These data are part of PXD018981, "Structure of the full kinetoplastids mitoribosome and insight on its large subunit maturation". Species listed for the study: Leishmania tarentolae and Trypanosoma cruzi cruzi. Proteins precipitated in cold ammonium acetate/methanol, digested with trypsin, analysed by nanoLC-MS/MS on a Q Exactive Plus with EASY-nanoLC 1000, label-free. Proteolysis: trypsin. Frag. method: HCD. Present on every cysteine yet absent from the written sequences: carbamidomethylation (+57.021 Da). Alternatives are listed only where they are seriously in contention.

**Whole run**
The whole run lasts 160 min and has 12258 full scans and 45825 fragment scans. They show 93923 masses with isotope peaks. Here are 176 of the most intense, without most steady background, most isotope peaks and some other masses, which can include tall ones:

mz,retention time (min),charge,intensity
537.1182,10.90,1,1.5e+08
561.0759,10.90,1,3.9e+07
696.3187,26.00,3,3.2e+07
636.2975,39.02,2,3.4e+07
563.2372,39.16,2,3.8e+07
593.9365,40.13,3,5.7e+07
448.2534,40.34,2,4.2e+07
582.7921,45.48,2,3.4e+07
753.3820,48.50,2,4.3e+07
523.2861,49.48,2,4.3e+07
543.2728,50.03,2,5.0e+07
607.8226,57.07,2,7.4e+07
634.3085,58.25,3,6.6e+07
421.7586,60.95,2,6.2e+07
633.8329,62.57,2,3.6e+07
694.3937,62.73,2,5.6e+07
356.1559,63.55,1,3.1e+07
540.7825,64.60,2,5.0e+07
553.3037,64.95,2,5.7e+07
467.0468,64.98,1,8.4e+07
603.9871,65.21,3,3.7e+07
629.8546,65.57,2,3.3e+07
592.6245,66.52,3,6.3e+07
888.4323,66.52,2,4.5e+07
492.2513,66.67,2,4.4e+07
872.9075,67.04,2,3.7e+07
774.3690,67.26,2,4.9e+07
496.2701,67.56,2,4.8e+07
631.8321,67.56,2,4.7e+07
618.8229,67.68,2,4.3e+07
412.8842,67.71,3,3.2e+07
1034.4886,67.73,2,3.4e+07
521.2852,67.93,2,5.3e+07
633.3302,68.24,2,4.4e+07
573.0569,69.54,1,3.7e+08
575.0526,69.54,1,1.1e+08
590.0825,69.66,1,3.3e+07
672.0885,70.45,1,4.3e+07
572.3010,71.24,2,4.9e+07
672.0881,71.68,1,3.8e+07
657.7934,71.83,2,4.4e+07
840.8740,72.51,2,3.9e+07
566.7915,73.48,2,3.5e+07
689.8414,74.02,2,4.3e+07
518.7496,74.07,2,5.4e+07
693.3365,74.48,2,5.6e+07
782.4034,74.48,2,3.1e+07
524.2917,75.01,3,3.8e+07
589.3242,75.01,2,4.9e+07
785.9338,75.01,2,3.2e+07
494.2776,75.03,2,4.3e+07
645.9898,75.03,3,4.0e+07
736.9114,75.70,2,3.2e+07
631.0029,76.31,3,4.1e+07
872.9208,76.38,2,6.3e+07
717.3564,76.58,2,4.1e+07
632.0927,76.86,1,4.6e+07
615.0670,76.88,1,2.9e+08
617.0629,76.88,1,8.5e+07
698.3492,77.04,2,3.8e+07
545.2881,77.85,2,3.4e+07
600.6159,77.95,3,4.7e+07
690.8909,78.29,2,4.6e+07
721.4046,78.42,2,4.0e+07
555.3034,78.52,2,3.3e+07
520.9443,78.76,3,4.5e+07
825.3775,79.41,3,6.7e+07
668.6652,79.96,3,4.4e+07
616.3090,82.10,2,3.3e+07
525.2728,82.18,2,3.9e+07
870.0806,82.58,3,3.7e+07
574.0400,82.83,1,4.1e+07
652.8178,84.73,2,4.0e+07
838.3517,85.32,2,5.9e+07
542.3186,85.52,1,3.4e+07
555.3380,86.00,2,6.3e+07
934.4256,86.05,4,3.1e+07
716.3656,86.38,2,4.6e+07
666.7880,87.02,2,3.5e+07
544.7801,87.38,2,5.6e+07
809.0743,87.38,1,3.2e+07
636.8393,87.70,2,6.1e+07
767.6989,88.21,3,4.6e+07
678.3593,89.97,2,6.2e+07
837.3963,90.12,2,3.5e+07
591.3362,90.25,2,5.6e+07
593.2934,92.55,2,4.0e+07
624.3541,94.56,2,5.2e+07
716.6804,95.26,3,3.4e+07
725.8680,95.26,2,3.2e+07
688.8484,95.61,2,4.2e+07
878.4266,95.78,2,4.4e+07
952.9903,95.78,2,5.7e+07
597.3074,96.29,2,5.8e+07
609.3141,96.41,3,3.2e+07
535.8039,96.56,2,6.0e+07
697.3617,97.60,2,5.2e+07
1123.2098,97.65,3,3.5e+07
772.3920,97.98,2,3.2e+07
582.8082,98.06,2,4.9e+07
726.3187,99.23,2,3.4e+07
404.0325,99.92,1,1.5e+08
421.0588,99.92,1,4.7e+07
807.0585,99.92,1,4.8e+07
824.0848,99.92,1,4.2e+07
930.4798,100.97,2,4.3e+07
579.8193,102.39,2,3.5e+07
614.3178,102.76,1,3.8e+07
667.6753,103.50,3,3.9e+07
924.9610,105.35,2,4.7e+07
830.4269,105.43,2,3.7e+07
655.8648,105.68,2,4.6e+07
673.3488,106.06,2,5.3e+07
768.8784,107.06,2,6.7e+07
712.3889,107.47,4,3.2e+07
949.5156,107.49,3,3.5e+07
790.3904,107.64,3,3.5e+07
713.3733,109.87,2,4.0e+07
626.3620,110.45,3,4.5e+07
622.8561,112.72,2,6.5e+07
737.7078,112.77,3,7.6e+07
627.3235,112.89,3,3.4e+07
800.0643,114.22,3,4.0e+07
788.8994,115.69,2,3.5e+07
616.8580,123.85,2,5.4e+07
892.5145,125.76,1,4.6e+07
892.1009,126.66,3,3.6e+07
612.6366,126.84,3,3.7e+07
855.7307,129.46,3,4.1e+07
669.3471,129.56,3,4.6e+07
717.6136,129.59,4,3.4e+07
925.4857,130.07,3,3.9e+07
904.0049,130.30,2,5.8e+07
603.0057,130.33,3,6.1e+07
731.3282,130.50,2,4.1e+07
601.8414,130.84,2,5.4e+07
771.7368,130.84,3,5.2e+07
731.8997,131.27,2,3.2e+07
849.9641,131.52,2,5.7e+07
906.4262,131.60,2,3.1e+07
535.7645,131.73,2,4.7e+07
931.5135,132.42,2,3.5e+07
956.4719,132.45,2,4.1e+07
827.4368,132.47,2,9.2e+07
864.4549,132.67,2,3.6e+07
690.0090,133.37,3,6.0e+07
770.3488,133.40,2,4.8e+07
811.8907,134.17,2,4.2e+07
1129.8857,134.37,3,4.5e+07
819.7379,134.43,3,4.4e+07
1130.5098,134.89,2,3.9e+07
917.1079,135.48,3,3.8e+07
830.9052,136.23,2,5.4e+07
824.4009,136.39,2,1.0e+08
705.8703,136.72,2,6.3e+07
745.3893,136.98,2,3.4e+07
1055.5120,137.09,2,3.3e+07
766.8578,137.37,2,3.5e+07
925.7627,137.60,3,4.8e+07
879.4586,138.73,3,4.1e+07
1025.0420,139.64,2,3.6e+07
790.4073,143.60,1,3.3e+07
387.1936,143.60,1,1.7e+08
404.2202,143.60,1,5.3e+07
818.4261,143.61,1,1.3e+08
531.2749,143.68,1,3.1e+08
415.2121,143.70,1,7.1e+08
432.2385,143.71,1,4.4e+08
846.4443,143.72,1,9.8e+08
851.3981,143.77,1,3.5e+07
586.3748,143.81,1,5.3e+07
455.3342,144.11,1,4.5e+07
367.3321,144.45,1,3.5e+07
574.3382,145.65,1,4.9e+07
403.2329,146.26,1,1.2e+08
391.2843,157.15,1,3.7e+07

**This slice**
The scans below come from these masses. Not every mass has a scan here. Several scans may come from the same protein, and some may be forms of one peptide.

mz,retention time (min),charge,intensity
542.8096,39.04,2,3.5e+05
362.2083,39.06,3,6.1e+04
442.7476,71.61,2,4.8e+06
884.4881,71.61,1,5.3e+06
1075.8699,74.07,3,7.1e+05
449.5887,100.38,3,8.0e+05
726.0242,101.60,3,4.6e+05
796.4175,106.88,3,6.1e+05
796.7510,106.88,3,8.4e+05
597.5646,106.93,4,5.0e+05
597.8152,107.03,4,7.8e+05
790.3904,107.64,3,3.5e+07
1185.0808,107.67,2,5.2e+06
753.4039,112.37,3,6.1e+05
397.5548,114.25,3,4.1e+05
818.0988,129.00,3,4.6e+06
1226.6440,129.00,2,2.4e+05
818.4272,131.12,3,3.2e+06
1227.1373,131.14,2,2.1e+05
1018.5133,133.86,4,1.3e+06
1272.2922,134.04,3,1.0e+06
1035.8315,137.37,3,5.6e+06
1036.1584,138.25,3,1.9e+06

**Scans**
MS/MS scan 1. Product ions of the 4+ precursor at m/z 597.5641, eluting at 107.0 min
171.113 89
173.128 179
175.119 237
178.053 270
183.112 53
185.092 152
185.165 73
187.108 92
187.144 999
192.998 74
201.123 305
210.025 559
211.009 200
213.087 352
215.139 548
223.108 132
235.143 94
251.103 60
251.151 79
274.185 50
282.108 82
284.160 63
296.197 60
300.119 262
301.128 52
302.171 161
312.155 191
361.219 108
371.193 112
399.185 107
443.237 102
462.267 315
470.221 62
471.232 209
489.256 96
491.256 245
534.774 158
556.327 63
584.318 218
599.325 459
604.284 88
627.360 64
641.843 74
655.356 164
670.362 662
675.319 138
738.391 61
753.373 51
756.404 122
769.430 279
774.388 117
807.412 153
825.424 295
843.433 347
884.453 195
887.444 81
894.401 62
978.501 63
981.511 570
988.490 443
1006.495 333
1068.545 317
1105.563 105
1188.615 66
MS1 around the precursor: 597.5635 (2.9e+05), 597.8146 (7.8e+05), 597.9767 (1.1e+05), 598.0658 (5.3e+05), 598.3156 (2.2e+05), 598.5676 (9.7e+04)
Suggested sequence: LGYHLATSYVTLSPDVAHTSVR
Confidence in the match: 99%
From: Potassium voltage-gated channel, putative (LtaPh_1915600, A0A640KG64)
Interpreted peaks: b2 171.113, int. VT-CO 173.128, y1 175.119, int. VT-H2O 183.112, int. SP 185.092, int. SV 187.108, int. TL-CO 187.144, int. VT 201.123, int. PD 213.087, int. TL 215.139, int. SY-CO 223.108, int. SY 251.103, int. HL 251.151, y2 274.185, int. SPD-H2O 282.108, int. TLS-H2O 284.160, int. SPD 300.119, int. YH 301.128, int. TLS 302.171, int. PDV 312.155, y3 361.219, int. SPDV 399.185, a4 443.237, y4 462.267, b4 471.232, y9(2+) 491.256, y10(2+) 534.774, a5 556.327, b5 584.318, y5 599.325, a6 627.360, y12(2+) 641.843, b6 655.356, y6 670.362, b7 756.404, y7 769.430, y15-H2O(2+) 807.412, b8-H2O 825.424, b8 843.433, y8 884.453, a9 978.501, y9 981.511, b9-H2O 988.490, b9 1006.495, y10 1068.545, b10 1105.563, b11-H2O 1188.615

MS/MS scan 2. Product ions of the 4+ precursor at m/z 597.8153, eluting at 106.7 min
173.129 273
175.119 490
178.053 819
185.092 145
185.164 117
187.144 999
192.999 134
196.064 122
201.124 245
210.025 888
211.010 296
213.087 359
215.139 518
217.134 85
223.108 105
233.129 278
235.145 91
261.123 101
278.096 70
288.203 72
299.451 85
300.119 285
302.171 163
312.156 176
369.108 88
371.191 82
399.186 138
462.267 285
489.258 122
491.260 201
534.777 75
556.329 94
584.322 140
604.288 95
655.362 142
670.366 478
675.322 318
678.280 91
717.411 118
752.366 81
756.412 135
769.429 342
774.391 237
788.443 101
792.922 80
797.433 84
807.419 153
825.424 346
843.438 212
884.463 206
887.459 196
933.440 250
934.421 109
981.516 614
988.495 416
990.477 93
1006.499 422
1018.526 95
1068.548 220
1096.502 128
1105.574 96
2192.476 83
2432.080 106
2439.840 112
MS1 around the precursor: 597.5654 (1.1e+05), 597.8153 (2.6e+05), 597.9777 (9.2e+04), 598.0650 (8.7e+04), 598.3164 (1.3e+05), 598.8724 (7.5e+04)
Suggested sequence: LGYHLATSYVTLSPDVAHTSVR via the M+1 peak
Confidence in the match: 99%
From: Potassium voltage-gated channel, putative (LtaPh_1915600, A0A640KG64)
Interpreted peaks: y1 175.119, int. SPD 300.119, int. TLS 302.171, int. PDV 312.156, int. SPDV 399.186, y4 462.267, y9(2+) 491.260, y10(2+) 534.777, a5 556.329, b5 584.322, b6 655.362, y6 670.366, b7 756.412, y7 769.429, y15-H2O(2+) 807.419, b8-H2O 825.424, b8 843.438, y8 884.463, y9 981.516, b9-H2O 988.495, b9 1006.499, y19-H2O(2+) 1018.526, y10 1068.548, b10 1105.574

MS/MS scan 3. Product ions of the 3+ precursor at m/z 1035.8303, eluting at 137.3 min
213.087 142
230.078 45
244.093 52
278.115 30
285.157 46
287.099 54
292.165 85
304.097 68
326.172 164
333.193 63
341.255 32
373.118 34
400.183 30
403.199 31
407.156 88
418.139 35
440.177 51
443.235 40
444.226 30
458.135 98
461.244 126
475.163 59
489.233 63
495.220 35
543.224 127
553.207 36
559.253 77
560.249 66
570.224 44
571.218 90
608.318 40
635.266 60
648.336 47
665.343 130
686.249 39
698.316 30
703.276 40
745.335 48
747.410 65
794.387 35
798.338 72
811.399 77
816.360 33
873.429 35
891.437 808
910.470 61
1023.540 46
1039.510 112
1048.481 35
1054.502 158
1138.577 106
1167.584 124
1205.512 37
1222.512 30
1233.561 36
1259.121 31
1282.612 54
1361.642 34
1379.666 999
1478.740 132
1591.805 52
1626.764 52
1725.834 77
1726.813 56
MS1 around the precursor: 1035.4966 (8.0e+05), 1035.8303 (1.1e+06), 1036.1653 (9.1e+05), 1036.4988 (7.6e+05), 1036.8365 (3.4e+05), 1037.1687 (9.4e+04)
Suggested sequence: GMDNGIDLYNEYKIVPDLYPEGFQWK via the M+1 peak
Confidence in the match: 90%
Interpreted peaks: int. PD 213.087, int. DN 230.078, int. NE 244.093, int. YN 278.115, int. NGI 285.157, int. DNG 287.099, int. YK 292.165, b3 304.097, int. PDL 326.172, y2 333.193, int. KIV 341.255, int. DNGI 400.183, int. YNE 407.156, b4 418.139, y3-NH3 444.226, b5-NH3 458.135, b5 475.163, int. PDLY 489.233, int. PEGFQ 559.253, int. YNEY 570.224, b6-NH3 571.218, y4 608.318, y5 665.343, b7-NH3 686.249, b7 703.276, int. PEGFQW 745.335, y6 794.387, b8-H2O 798.338, b8 816.360, y7-H2O 873.429, y7 891.437, y8 1054.502, y9 1167.584, b11 1222.512, y20(2+) 1259.121, y10 1282.612, y11-H2O 1361.642, y11 1379.666, y12 1478.740, y13 1591.805, b14 1626.764, b15 1725.834

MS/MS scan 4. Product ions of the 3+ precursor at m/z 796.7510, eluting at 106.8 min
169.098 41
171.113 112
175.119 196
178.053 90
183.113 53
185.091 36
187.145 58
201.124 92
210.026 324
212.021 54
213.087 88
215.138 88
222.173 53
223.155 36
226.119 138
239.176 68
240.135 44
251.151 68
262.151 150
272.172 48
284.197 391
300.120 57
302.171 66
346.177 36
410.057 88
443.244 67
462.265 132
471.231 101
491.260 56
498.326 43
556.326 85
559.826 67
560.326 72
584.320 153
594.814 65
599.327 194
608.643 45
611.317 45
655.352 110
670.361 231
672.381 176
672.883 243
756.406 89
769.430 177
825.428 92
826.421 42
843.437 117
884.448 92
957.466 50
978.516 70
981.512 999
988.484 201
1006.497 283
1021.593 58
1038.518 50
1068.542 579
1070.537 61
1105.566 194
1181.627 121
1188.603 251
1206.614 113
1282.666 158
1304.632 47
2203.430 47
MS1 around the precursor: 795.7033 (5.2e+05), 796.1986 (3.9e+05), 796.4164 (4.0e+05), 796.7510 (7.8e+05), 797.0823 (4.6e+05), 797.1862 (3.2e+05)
Suggested sequence: LGYHLATSYVTLSPDVAHTSVR via the M+1 peak
Confidence in the match: 99%
From: Potassium voltage-gated channel, putative (LtaPh_1915600, A0A640KG64)
Interpreted peaks: b2 171.113, y1 175.119, int. VT-H2O 183.113, int. SP 185.091, int. TL-CO 187.145, int. VT 201.124, int. PD 213.087, int. TL 215.138, int. HL-CO 223.155, int. HL 251.151, int. SPD 300.120, int. TLS 302.171, y4 462.265, b4 471.231, y9(2+) 491.260, a5 556.326, b5 584.320, b11-H2O(2+) 594.814, y5 599.327, b6 655.352, y6 670.361, b7 756.406, y7 769.430, b8-H2O 825.428, b8 843.437, y8 884.448, y9 981.512, b9-H2O 988.484, b9 1006.497, y10 1068.542, b10 1105.566, y11 1181.627, b11-H2O 1188.603, b11 1206.614, y12 1282.666

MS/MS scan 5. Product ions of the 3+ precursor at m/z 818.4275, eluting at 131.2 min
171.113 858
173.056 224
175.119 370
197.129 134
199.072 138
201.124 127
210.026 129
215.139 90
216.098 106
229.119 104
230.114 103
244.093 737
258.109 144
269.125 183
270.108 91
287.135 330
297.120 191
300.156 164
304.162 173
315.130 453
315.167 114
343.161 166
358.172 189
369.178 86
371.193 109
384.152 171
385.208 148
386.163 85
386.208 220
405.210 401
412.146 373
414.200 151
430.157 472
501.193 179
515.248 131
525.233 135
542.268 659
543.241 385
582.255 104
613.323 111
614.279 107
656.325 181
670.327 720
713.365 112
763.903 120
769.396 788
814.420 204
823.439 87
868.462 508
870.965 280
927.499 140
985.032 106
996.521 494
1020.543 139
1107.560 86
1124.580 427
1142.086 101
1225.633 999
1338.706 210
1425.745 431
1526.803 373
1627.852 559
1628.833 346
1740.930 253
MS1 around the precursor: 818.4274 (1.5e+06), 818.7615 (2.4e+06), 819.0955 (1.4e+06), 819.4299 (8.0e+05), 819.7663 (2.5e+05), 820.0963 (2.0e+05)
Suggested sequence: VAN[Deamidated]GAADILTTSITQQVVQHTER
Confidence in the match: 95%
From: Potassium voltage-gated channel, putative (LtaPh_1915600, A0A640KG64)
Interpreted peaks: b2 171.113, int. N[Deamidated]G 173.056, y1 175.119, int. LT-H2O 197.129, int. SI 201.124, int. LT 215.139, int. DI 229.119, int. TQ 230.114, int. AN[Deamidated]G 244.093, int. AAD 258.109, y2-NH3 287.135, int. ADI 300.156, y2 304.162, int. AN[Deamidated]GA 315.130, a4 315.167, b4 343.161, int. TQQ 358.172, int. AADI 371.193, y6(2+) 385.208, y3 405.210, b5 414.200, y4 542.268, b7-H2O 582.255, y10(2+) 613.323, y5 670.327, y13(2+) 763.903, y6 769.396, y14(2+) 814.420, y7 868.462, y15(2+) 870.965, y16(2+) 927.499, y17(2+) 985.032, y8 996.521, y18(2+) 1020.543, y9-NH3 1107.560, y9 1124.580, y21(2+) 1142.086, y10 1225.633, y11 1338.706, y12 1425.745, y13 1526.803, y14 1627.852, y15 1740.930

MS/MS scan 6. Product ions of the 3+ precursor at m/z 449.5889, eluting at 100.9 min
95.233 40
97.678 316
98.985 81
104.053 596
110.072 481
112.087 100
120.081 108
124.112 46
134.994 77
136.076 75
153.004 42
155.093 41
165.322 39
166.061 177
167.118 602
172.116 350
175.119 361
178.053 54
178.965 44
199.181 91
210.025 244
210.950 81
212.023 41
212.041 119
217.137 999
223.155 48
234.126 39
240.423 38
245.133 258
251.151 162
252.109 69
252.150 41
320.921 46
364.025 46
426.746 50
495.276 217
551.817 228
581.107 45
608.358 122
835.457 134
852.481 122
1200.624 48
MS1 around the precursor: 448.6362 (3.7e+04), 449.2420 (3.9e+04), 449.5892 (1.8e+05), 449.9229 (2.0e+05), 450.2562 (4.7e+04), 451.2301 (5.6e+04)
Suggested sequence: MLIHNFIFRR
Confidence in the match: 90%
From: Potassium voltage-gated channel, putative (LtaPh_1915600, A0A640KG64)
Interpreted peaks: Imm-M 104.053, Imm-H 110.072, Imm-R-NH3 112.087, Imm-F 120.081, y1 175.119, a2 217.137, int. IH-CO 223.155, b2 245.133, int. IH 251.151, int. HN 252.109, y6(2+) 426.746, b4 495.276, y8(2+) 551.817, y9(2+) 608.358, y6-NH3 835.457, y6 852.481

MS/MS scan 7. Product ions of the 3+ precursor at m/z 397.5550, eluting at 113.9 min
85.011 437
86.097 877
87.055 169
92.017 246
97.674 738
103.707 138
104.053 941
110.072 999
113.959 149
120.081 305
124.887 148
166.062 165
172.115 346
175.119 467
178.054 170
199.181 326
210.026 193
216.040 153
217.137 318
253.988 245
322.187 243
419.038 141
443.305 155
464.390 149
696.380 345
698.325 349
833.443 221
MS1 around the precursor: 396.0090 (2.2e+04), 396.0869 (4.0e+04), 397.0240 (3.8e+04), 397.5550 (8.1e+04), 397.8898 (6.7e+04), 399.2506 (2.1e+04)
Suggested sequence: MLIHNFIFR
Confidence in the match: 95%
From: Potassium voltage-gated channel, putative (LtaPh_1915600, A0A640KG64)
Interpreted peaks: Imm-L/I 86.097, Imm-N 87.055, Imm-M 104.053, Imm-H 110.072, Imm-F 120.081, y1 175.119, a2 217.137, y2 322.187, y5 696.380, y6 833.443

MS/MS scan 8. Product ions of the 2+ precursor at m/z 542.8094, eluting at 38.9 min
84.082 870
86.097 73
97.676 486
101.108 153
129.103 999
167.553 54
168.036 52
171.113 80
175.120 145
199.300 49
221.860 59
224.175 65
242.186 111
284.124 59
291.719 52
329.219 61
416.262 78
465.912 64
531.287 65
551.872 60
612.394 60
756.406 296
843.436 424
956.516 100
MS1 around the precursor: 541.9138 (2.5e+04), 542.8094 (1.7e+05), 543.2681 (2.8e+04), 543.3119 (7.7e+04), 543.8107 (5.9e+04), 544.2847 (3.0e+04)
Suggested sequence: KLSPQDQLR
Confidence in the match: 99%
From: Uncharacterized protein (LtaPh_2516900, A0A640KHR7)
Interpreted peaks: Imm-K-NH3 84.082, Imm-L/I 86.097, a1 101.108, y1 175.120, b2-H2O 224.175, b2 242.186, b3 329.219, y3 416.262, y4 531.287, y6 756.406, y7 843.436, y8 956.516

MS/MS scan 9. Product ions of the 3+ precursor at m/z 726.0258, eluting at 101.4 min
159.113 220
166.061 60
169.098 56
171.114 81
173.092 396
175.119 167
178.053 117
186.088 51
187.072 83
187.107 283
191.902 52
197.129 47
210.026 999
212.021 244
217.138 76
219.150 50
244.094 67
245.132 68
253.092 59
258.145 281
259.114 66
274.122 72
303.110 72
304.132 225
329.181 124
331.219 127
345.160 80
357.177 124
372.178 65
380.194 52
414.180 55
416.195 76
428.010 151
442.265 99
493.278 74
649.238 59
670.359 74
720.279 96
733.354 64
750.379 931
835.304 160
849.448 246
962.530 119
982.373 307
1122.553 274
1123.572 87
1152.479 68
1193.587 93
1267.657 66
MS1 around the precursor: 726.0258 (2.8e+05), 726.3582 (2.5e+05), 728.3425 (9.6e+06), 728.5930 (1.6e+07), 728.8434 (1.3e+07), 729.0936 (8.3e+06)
Suggested sequence: unassigned
Several fragments fit a peptide of similar m/z: SVAACLVPESYVR [z=2] - y1 175.119, b2 187.107, b3 258.145, b4 329.181, y6 750.379, y7 849.448, y8 962.530

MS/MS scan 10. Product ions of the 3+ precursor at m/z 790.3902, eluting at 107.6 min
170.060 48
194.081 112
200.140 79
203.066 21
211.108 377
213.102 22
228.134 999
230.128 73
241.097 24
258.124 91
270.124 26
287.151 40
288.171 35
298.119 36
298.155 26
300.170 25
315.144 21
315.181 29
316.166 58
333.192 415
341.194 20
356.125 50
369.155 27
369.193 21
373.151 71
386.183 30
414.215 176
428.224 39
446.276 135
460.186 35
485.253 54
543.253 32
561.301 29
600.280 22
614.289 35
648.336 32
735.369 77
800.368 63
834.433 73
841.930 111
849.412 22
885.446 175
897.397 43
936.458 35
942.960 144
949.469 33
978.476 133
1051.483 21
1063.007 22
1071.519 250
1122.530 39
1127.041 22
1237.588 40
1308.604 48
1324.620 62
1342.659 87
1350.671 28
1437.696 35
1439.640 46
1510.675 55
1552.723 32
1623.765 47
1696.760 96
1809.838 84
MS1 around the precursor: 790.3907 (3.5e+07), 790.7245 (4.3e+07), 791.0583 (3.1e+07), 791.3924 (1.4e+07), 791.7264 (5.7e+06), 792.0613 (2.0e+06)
Suggested sequence: VQWADSPSRPPAQDVSSDIWK
Confidence in the match: 99%
From: Potassium voltage-gated channel, putative (LtaPh_1915600, A0A640KG64)
Interpreted peaks: a2 200.140, int. DS 203.066, b2-NH3 211.108, b2 228.134, int. WA-CO 230.128, int. WA 258.124, int. QW-CO 287.151, int. IW 300.170, int. QW 315.144, y2-H2O 315.181, y2-NH3 316.166, y2 333.192, int. PSR 341.194, int. WAD 373.151, int. QWA 386.183, b3 414.215, int. SPSR 428.224, y3 446.276, int. WADS 460.186, b4 485.253, y4 561.301, b5 600.280, y5 648.336, y6 735.369, y7 834.433, y15(2+) 841.930, y16(2+) 885.446, y17(2+) 942.960, y8 949.469, y18(2+) 978.476, y19-NH3(2+) 1063.007, y19(2+) 1071.519, y20-NH3(2+) 1127.041, y12 1342.659

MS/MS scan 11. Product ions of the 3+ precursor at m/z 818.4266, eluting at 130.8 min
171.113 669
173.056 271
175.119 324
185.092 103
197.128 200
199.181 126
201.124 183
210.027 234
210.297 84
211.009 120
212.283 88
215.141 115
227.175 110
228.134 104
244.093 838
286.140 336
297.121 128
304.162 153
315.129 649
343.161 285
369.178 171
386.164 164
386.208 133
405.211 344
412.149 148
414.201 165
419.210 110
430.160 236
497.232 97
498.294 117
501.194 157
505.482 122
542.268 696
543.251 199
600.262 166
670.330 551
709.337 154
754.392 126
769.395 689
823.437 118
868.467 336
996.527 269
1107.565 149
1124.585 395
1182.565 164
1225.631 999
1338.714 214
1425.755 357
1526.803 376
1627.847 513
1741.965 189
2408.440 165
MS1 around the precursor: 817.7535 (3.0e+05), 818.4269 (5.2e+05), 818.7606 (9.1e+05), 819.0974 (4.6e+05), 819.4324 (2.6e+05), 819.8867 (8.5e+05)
The same precursor as scan 5 and at about the same time. Recurring here: scan 5's y7, y8, y9, y10, y11, y12, y13 and y14.
Suggested sequence: VAN[Deamidated]GAADILTTSITQQVVQHTER
Confidence in the match: 99%
From: Potassium voltage-gated channel, putative (LtaPh_1915600, A0A640KG64)
Interpreted peaks: b2 171.113, int. N[Deamidated]G 173.056, y1 175.119, int. LT-H2O 197.128, int. IL-CO 199.181, int. SI 201.124, int. LT 215.141, int. IL 227.175, int. QV 228.134, int. AN[Deamidated]G 244.093, b3 286.140, y2 304.162, int. AN[Deamidated]GA 315.129, b4 343.161, a5 386.208, y3 405.211, b5 414.201, y4 542.268, b7 600.262, y5 670.330, y6 769.395, y7 868.467, y8 996.527, y9-NH3 1107.565, y9 1124.585, y10 1225.631, y11 1338.714, y12 1425.755, y13 1526.803, y14 1627.847

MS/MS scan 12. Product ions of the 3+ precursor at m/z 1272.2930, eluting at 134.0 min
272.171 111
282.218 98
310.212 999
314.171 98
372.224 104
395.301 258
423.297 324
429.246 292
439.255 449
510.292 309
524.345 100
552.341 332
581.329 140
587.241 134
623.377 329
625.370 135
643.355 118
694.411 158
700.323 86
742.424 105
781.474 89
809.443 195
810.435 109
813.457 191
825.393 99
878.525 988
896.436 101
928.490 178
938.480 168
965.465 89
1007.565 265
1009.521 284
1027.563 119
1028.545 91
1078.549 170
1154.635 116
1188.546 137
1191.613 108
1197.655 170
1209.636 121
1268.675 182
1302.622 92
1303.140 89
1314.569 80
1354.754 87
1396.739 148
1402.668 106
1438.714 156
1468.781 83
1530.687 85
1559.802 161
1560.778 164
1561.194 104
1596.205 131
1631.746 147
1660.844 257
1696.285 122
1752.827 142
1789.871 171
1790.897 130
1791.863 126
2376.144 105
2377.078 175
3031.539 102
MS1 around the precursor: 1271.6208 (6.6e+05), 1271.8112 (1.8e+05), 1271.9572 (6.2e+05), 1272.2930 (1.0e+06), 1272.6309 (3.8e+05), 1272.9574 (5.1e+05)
Suggested sequence: LPVLEAADEASLLDGEGDEVETYQNFEPRPVGPQK via the M+2 peak
Confidence in the match: 98%
From: Potassium voltage-gated channel, putative (LtaPh_1915600, A0A640KG64)
Interpreted peaks: a3 282.218, b3 310.212, int. LEA 314.171, y3 372.224, a4 395.301, b4 423.297, y4 429.246, int. PVLE 439.255, int. PVLEA 510.292, a5 524.345, b5 552.341, int. PVLEAA 581.329, b6 623.377, y6 625.370, b7 694.411, y7 781.474, b8 809.443, y8 878.525, b9 938.480, y9 1007.565, b10 1009.521, b11-H2O 1078.549, y10 1154.635, y21(2+) 1188.546, b12-H2O 1191.613, b12 1209.636, y11 1268.675, y23(2+) 1302.622, y12 1396.739, y25(2+) 1402.668, y13 1559.802, y14 1660.844, y15 1789.871

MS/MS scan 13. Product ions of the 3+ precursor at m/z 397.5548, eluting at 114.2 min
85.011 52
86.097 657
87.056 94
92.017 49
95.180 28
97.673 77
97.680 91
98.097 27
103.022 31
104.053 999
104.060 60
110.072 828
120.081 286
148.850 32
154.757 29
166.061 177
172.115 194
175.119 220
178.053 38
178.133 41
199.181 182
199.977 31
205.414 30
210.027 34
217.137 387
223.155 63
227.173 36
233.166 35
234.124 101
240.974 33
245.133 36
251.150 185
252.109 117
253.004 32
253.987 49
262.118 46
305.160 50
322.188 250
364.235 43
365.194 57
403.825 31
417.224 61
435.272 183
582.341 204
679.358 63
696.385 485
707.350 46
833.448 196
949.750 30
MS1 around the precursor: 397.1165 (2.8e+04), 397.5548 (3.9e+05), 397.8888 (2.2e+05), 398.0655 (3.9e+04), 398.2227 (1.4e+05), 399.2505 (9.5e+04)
The same precursor as scan 7 and at about the same time. Recurring here: scan 7's y1, y2, y5 and y6.
Suggested sequence: MLIHNFIFR
Confidence in the match: 99%
From: Potassium voltage-gated channel, putative (LtaPh_1915600, A0A640KG64)
Interpreted peaks: Imm-L/I 86.097, Imm-N 87.056, Imm-M 104.053, Imm-H 110.072, Imm-F 120.081, y1 175.119, a2 217.137, int. IH-CO 223.155, int. NF-CO 234.124, b2 245.133, int. IH 251.150, int. HN 252.109, int. NF 262.118, b5(2+) 305.160, y2 322.188, int. LIH 364.235, int. IHN 365.194, y6(2+) 417.224, y3 435.272, y4 582.341, y5-NH3 679.358, y5 696.385, y6 833.448

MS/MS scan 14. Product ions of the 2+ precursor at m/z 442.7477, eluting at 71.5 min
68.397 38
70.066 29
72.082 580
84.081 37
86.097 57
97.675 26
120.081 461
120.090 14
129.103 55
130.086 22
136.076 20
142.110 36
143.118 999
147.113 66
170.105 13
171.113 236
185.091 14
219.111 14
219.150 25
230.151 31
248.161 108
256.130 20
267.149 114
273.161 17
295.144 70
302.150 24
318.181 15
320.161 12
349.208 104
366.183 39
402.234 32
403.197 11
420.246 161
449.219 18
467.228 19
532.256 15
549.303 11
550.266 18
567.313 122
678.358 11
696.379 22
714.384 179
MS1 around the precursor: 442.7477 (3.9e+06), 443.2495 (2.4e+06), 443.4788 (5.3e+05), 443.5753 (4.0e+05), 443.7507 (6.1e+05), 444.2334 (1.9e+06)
Suggested sequence: AVFFATTK
Confidence in the match: 99%
From: Potassium voltage-gated channel, putative (LtaPh_1915600, A0A640KG64)
Interpreted peaks: Imm-V 72.082, Imm-K-NH3 84.081, Imm-F 120.081, y1-H2O 129.103, y1-NH3 130.086, a2 143.118, y1 147.113, b2 171.113, y2-H2O 230.151, y2 248.161, int. FF-CO 267.149, int. FF 295.144, int. FAT-H2O 302.150, b3 318.181, int. FAT 320.161, y3 349.208, int. FFA 366.183, y4-H2O 402.234, y4 420.246, int. FFAT 467.228, y5-H2O 549.303, y5 567.313, y6-H2O 696.379, y6 714.384

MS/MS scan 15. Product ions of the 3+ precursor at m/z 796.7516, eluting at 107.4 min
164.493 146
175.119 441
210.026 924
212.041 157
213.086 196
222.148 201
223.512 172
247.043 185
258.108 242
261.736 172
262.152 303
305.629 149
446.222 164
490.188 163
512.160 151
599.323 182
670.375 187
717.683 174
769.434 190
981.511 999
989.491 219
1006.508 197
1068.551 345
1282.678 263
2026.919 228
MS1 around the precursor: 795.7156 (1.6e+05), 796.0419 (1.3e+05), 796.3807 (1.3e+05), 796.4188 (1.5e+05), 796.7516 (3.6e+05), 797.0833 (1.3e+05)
Suggested sequence: LGYHLATSYVTLSPDVAHTSVR via the M+1 peak
Confidence in the match: 90%
From: Potassium voltage-gated channel, putative (LtaPh_1915600, A0A640KG64)
Interpreted peaks: y1 175.119, int. PD 213.086, y5 599.323, y6 670.375, y7 769.434, y9 981.511, b9 1006.508, y10 1068.551, y12 1282.678

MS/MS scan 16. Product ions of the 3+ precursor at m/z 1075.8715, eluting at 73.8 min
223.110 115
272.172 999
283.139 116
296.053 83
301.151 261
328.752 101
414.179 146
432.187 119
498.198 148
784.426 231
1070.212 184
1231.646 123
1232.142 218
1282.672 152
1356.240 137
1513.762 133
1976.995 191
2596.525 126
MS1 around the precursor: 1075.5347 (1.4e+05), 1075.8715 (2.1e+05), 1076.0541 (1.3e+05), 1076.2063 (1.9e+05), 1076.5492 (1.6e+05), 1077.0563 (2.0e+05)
Suggested sequence: no confident match

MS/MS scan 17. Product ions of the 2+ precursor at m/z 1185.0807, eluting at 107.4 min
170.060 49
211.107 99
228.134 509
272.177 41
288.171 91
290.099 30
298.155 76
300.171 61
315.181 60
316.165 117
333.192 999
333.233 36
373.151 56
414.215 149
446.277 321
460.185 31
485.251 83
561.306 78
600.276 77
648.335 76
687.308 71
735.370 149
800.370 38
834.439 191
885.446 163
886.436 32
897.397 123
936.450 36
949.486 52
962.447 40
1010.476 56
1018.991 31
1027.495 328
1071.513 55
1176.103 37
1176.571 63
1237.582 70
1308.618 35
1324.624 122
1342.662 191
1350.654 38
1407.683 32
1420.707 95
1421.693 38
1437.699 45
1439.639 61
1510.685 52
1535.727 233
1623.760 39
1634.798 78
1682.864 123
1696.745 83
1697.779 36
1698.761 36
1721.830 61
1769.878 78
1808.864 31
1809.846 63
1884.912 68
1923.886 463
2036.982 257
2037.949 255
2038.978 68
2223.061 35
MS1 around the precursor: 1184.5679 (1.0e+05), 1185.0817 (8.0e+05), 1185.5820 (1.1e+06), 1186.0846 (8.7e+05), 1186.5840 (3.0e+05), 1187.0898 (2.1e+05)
The same neutral mass as scan 10, at another charge and at about the same time. Recurring here: scan 10's y3, y4, y5, y6, y7, y12, y16(2+) and y19(2+).
Suggested sequence: VQWADSPSRPPAQDVSSDIWK
Confidence in the match: 99%
From: Potassium voltage-gated channel, putative (LtaPh_1915600, A0A640KG64)
Interpreted peaks: b2-NH3 211.107, b2 228.134, int. IW-CO 272.177, int. SSD 290.099, int. IW 300.171, y2-H2O 315.181, y2-NH3 316.165, y2 333.192, int. WAD 373.151, b3 414.215, y3 446.277, int. WADS 460.185, b4 485.251, y4 561.306, b5 600.276, y5 648.335, b6 687.308, y6 735.370, y7 834.439, y16(2+) 885.446, b18(2+) 962.447, b9-NH3 1010.476, b19(2+) 1018.991, b9 1027.495, y19(2+) 1071.513, precursor-NH3(2+) 1176.571, y12 1342.662, b13 1420.707, b14 1535.727, b15 1634.798, y15 1682.864, b16 1721.830, y16 1769.878, b17 1808.864, y17 1884.912, b18 1923.886, b19 2036.982, b20 2223.061

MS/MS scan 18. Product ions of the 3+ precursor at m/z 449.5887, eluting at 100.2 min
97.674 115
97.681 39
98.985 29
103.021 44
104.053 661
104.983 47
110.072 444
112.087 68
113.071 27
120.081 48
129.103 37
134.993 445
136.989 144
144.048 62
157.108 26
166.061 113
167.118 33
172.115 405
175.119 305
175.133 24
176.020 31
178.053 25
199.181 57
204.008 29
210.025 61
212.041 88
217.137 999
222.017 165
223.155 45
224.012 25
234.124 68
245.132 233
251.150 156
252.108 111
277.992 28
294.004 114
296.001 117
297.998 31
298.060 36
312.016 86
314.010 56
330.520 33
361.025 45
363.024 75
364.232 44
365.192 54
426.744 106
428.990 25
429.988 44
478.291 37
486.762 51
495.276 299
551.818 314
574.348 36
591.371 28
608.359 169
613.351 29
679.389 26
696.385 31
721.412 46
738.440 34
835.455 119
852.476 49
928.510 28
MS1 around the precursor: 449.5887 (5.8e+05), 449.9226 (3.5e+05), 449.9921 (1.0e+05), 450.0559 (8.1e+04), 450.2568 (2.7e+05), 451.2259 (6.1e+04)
The same precursor as scan 6. Recurring here: that scan's b2, b4, y1, y6, y6(2+), y8(2+) and y9(2+).
Suggested sequence: MLIHNFIFRR
Confidence in the match: 99%
From: Potassium voltage-gated channel, putative (LtaPh_1915600, A0A640KG64)
Interpreted peaks: Imm-M 104.053, Imm-H 110.072, Imm-R-NH3 112.087, Imm-F 120.081, y1-H2O 157.108, y1 175.119, a2 217.137, int. IH-CO 223.155, b2 245.132, int. IH 251.150, int. HN 252.108, y7(3+) 330.520, int. LIH 364.232, int. IHN 365.192, y6(2+) 426.744, y3 478.291, y7-NH3(2+) 486.762, b4 495.276, y8(2+) 551.818, y4-NH3 574.348, y4 591.371, y9(2+) 608.359, y5-NH3 721.412, y5 738.440, y6-NH3 835.455, y6 852.476

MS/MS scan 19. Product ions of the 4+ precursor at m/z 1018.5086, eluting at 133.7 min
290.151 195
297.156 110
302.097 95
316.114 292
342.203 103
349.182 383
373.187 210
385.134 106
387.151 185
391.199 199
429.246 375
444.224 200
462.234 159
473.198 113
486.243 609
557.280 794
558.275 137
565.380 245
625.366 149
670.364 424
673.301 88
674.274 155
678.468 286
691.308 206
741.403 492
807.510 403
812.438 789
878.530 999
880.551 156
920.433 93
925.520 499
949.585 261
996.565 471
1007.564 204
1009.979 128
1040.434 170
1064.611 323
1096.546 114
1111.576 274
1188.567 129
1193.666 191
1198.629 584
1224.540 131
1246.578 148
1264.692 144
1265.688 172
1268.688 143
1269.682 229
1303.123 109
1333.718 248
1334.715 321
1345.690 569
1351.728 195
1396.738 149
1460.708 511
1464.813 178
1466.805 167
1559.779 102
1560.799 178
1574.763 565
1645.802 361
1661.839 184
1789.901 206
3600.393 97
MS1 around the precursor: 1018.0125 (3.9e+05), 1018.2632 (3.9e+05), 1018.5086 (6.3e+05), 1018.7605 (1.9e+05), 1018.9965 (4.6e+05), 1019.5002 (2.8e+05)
Suggested sequence: VRLPVLEAADEASLLDGEGDEVETYQN[Deamidated]FEPRPVGPQK via the M+2 peak
Confidence in the match: 40%
Also possible: VRLPVLEAADEASLLDGEGDEVETYQ[Deamidated]NFEPRPVGPQK via the M+2 peak - 30%; VRLPVLEAADEASLLDGEGDEVETYQNFEPRPVGPQK via the M+3 peak - 15%
The extra dalton could be deamidation or an isotope peak.
From: Potassium voltage-gated channel, putative (LtaPh_1915600, A0A640KG64)
Interpreted peaks for the first candidate: int. DGE 302.097, int. ADE 316.114, int. VLE 342.203, int. EAAD 387.151, y4 429.246, b5 565.380, y6 625.366, b6 678.468, b7 807.510, b8 878.530, b9 949.585, y9 1007.564, y17(2+) 1009.979, b10 1064.611, b11 1193.666, y22(2+) 1246.578, b12 1264.692, b12 isotope 1265.688, y11 1269.682, y23(2+) 1303.123, b13-H2O 1333.718, b13-NH3 1334.715, b13 1351.728, b14 1464.813, y13 1560.799, y14 1661.839

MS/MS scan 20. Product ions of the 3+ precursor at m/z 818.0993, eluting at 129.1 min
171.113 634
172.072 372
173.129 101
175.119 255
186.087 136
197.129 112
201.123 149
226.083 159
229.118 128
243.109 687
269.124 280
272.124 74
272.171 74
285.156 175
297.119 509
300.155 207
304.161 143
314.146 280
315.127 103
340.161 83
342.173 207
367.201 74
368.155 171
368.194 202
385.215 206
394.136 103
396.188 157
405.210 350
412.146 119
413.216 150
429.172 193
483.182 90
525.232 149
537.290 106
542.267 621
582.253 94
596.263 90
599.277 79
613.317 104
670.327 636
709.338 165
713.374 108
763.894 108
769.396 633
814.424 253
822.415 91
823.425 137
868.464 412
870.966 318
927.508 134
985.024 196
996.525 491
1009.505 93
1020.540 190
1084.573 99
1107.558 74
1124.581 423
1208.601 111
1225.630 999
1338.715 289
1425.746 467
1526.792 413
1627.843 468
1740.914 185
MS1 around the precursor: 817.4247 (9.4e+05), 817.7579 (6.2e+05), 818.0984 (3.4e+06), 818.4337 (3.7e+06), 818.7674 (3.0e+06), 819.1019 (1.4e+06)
Compared with scan 11, this peptide measures about 0.98 Da lighter. The peaks in common include that scan's y7, y8, y9, y10, y11, y12, y13 and y14. Moved by the same mass: that scan's b3 to 285.156, b4 to 342.173, b5 to 413.216, b7 to 599.277.
Suggested sequence: VANGAADILTTSITQQVVQHTER
Confidence in the match: 99%
From: Potassium voltage-gated channel, putative (LtaPh_1915600, A0A640KG64)
Interpreted peaks: b2 171.113, int. NG 172.072, int. SI-CO 173.129, y1 175.119, int. AN 186.087, int. SI 201.123, int. DI 229.118, int. ANG 243.109, b3 285.156, int. ADI 300.155, y2 304.161, int. ANGA 314.146, b4 342.173, int. HTE 368.155, b5-NH3 396.188, y3 405.210, b5 413.216, y4 542.267, b7-NH3 582.253, b7 599.277, y10(2+) 613.317, y5 670.327, y12(2+) 713.374, y13(2+) 763.894, y6 769.396, y14(2+) 814.424, y7 868.464, y15(2+) 870.966, y16(2+) 927.508, y17(2+) 985.024, y8 996.525, y18(2+) 1020.540, y20(2+) 1084.573, y9-NH3 1107.558, y9 1124.581, y10-NH3 1208.601, y10 1225.630, y11 1338.715, y12 1425.746, y13 1526.792, y14 1627.843, y15 1740.914

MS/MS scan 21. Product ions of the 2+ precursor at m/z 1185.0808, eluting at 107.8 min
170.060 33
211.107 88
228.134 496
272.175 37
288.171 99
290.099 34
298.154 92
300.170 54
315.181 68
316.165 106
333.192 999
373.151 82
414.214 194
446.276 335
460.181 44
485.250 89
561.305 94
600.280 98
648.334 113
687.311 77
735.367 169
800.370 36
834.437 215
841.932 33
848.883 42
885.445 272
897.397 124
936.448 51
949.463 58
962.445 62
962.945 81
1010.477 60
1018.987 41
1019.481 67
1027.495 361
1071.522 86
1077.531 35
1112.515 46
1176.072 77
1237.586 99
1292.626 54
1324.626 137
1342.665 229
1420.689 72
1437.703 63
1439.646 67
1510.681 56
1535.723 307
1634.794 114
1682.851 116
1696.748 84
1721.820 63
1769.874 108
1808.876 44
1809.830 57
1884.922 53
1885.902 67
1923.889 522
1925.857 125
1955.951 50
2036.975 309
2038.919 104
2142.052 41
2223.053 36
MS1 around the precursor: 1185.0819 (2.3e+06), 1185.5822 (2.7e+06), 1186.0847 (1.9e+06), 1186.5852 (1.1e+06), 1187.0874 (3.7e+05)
The same precursor as scan 17 and at about the same time. Shared peaks include that scan's y6, y7, y12, y15, y16, y16(2+), y17 and y19(2+).
Suggested sequence: VQWADSPSRPPAQDVSSDIWK
Confidence in the match: 99%
From: Potassium voltage-gated channel, putative (LtaPh_1915600, A0A640KG64)
Interpreted peaks: b2-NH3 211.107, b2 228.134, int. IW-CO 272.175, int. SSD 290.099, int. IW 300.170, y2-H2O 315.181, y2-NH3 316.165, y2 333.192, int. WAD 373.151, b3 414.214, y3 446.276, int. WADS 460.181, b4 485.250, y4 561.305, b5 600.280, y5 648.334, b6 687.311, y6 735.367, y7 834.437, y15(2+) 841.932, y16(2+) 885.445, y8 949.463, b18(2+) 962.445, b18(2+) isotope 962.945, b9-NH3 1010.477, b19(2+) 1018.987, b19(2+) isotope 1019.481, b9 1027.495, y19(2+) 1071.522, y9 1077.531, precursor-H2O(2+) 1176.072, b12 1292.626, y12 1342.665, b13 1420.689, b14 1535.723, b15 1634.794, y15 1682.851, b16 1721.820, y16 1769.874, b17 1808.876, y17 1884.922, b18 1923.889, y18 1955.951, b19 2036.975, y19 2142.052, b20 2223.053

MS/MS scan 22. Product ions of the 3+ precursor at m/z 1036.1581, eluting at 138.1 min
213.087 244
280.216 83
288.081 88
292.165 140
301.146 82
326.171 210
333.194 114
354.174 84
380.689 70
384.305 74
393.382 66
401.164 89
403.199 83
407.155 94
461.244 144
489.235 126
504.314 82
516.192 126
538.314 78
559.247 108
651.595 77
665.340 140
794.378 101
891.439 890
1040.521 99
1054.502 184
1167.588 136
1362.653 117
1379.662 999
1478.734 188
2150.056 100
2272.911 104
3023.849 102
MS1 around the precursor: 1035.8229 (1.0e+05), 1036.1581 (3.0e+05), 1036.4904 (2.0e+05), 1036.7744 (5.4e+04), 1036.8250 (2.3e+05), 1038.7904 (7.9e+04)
Suggested sequence: M[Oxidation]DN[Deamidated]AIDLYNEYRIVPDLYPEGFQWK
Confidence in the match: 30%
Also possible: M[Oxidation]DNAIDLYNEYRIVPDLYPEGFQWK via the M+1 peak - 30%; M[Oxidation]DNAIDLYN[Deamidated]EYRIVPDLYPEGFQWK - 30%
The extra dalton could be deamidation or an isotope peak.
From: Small ribosomal subunit protein uS5 C-terminal domain-containing protein (C3747_40g133, A0A2V2V3D5, Trypanosoma cruzi)
Interpreted peaks for the first candidate: int. PD 213.087, int. PDL 326.171, y2 333.194, int. YNE 407.155, y3 461.244, int. PDLY 489.235, y5 665.340, y6 794.378, y7 891.439, y8 1054.502, y9 1167.588, y11-NH3 1362.653, y11 1379.662, y12 1478.734

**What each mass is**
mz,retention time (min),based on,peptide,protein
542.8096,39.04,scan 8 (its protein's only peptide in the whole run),KLSPQDQLR,Uncharacterized protein (A0A640KHR7) (rests on one peptide)
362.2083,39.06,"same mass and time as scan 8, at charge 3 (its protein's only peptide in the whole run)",KLSPQDQLR,Uncharacterized protein (A0A640KHR7) (rests on one peptide)
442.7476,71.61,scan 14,AVFFATTK,"Potassium voltage-gated channel, putative (A0A640KG64)"
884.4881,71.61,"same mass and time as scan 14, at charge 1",AVFFATTK,"Potassium voltage-gated channel, putative (A0A640KG64)"
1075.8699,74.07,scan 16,unknown,-
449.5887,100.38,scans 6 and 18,MLIHNFIFRR,"Potassium voltage-gated channel, putative (A0A640KG64)"
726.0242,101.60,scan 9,unknown,-
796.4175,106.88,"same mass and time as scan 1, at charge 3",LGYHLATSYVTLSPDVAHTSVR,"Potassium voltage-gated channel, putative (A0A640KG64)"
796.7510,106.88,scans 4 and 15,LGYHLATSYVTLSPDVAHTSVR via the M+1 peak,"Potassium voltage-gated channel, putative (A0A640KG64)"
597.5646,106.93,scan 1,LGYHLATSYVTLSPDVAHTSVR,"Potassium voltage-gated channel, putative (A0A640KG64)"
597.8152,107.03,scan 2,LGYHLATSYVTLSPDVAHTSVR via the M+1 peak,"Potassium voltage-gated channel, putative (A0A640KG64)"
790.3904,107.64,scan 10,VQWADSPSRPPAQDVSSDIWK,"Potassium voltage-gated channel, putative (A0A640KG64)"
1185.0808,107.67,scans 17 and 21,VQWADSPSRPPAQDVSSDIWK,"Potassium voltage-gated channel, putative (A0A640KG64)"
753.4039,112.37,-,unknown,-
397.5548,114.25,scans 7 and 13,MLIHNFIFR,"Potassium voltage-gated channel, putative (A0A640KG64)"
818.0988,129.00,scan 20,VANGAADILTTSITQQVVQHTER,"Potassium voltage-gated channel, putative (A0A640KG64)"
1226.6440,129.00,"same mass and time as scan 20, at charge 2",VANGAADILTTSITQQVVQHTER,"Potassium voltage-gated channel, putative (A0A640KG64)"
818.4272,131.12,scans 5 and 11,VAN[Deamidated]GAADILTTSITQQVVQHTER,"Potassium voltage-gated channel, putative (A0A640KG64)"
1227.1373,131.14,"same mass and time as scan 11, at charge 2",VAN[Deamidated]GAADILTTSITQQVVQHTER,"Potassium voltage-gated channel, putative (A0A640KG64)"
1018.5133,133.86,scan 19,VRLPVLEAADEASLLDGEGDEVETYQN[Deamidated]FEPRPVGPQK via the M+2 peak (uncertain),"Potassium voltage-gated channel, putative (A0A640KG64)"
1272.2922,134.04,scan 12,LPVLEAADEASLLDGEGDEVETYQNFEPRPVGPQK via the M+2 peak,"Potassium voltage-gated channel, putative (A0A640KG64)"
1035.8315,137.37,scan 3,GMDNGIDLYNEYKIVPDLYPEGFQWK via the M+1 peak,-
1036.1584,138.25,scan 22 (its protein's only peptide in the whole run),M[Oxidation]DN[Deamidated]AIDLYNEYRIVPDLYPEGFQWK (uncertain),Small ribosomal subunit protein uS5 C-terminal domain-containing protein (A0A2V2V3D5) (rests on one peptide)

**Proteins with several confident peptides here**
- Scans 1, 2, 4, 5, 6, 7, 10, 11, 12, 13, 14, 15, 17, 18, 19, 20 and 21: 8 peptides of Potassium voltage-gated channel, putative (LtaPh_1915600, A0A640KG64). These scans cover residues 180-300 of its 300 residues.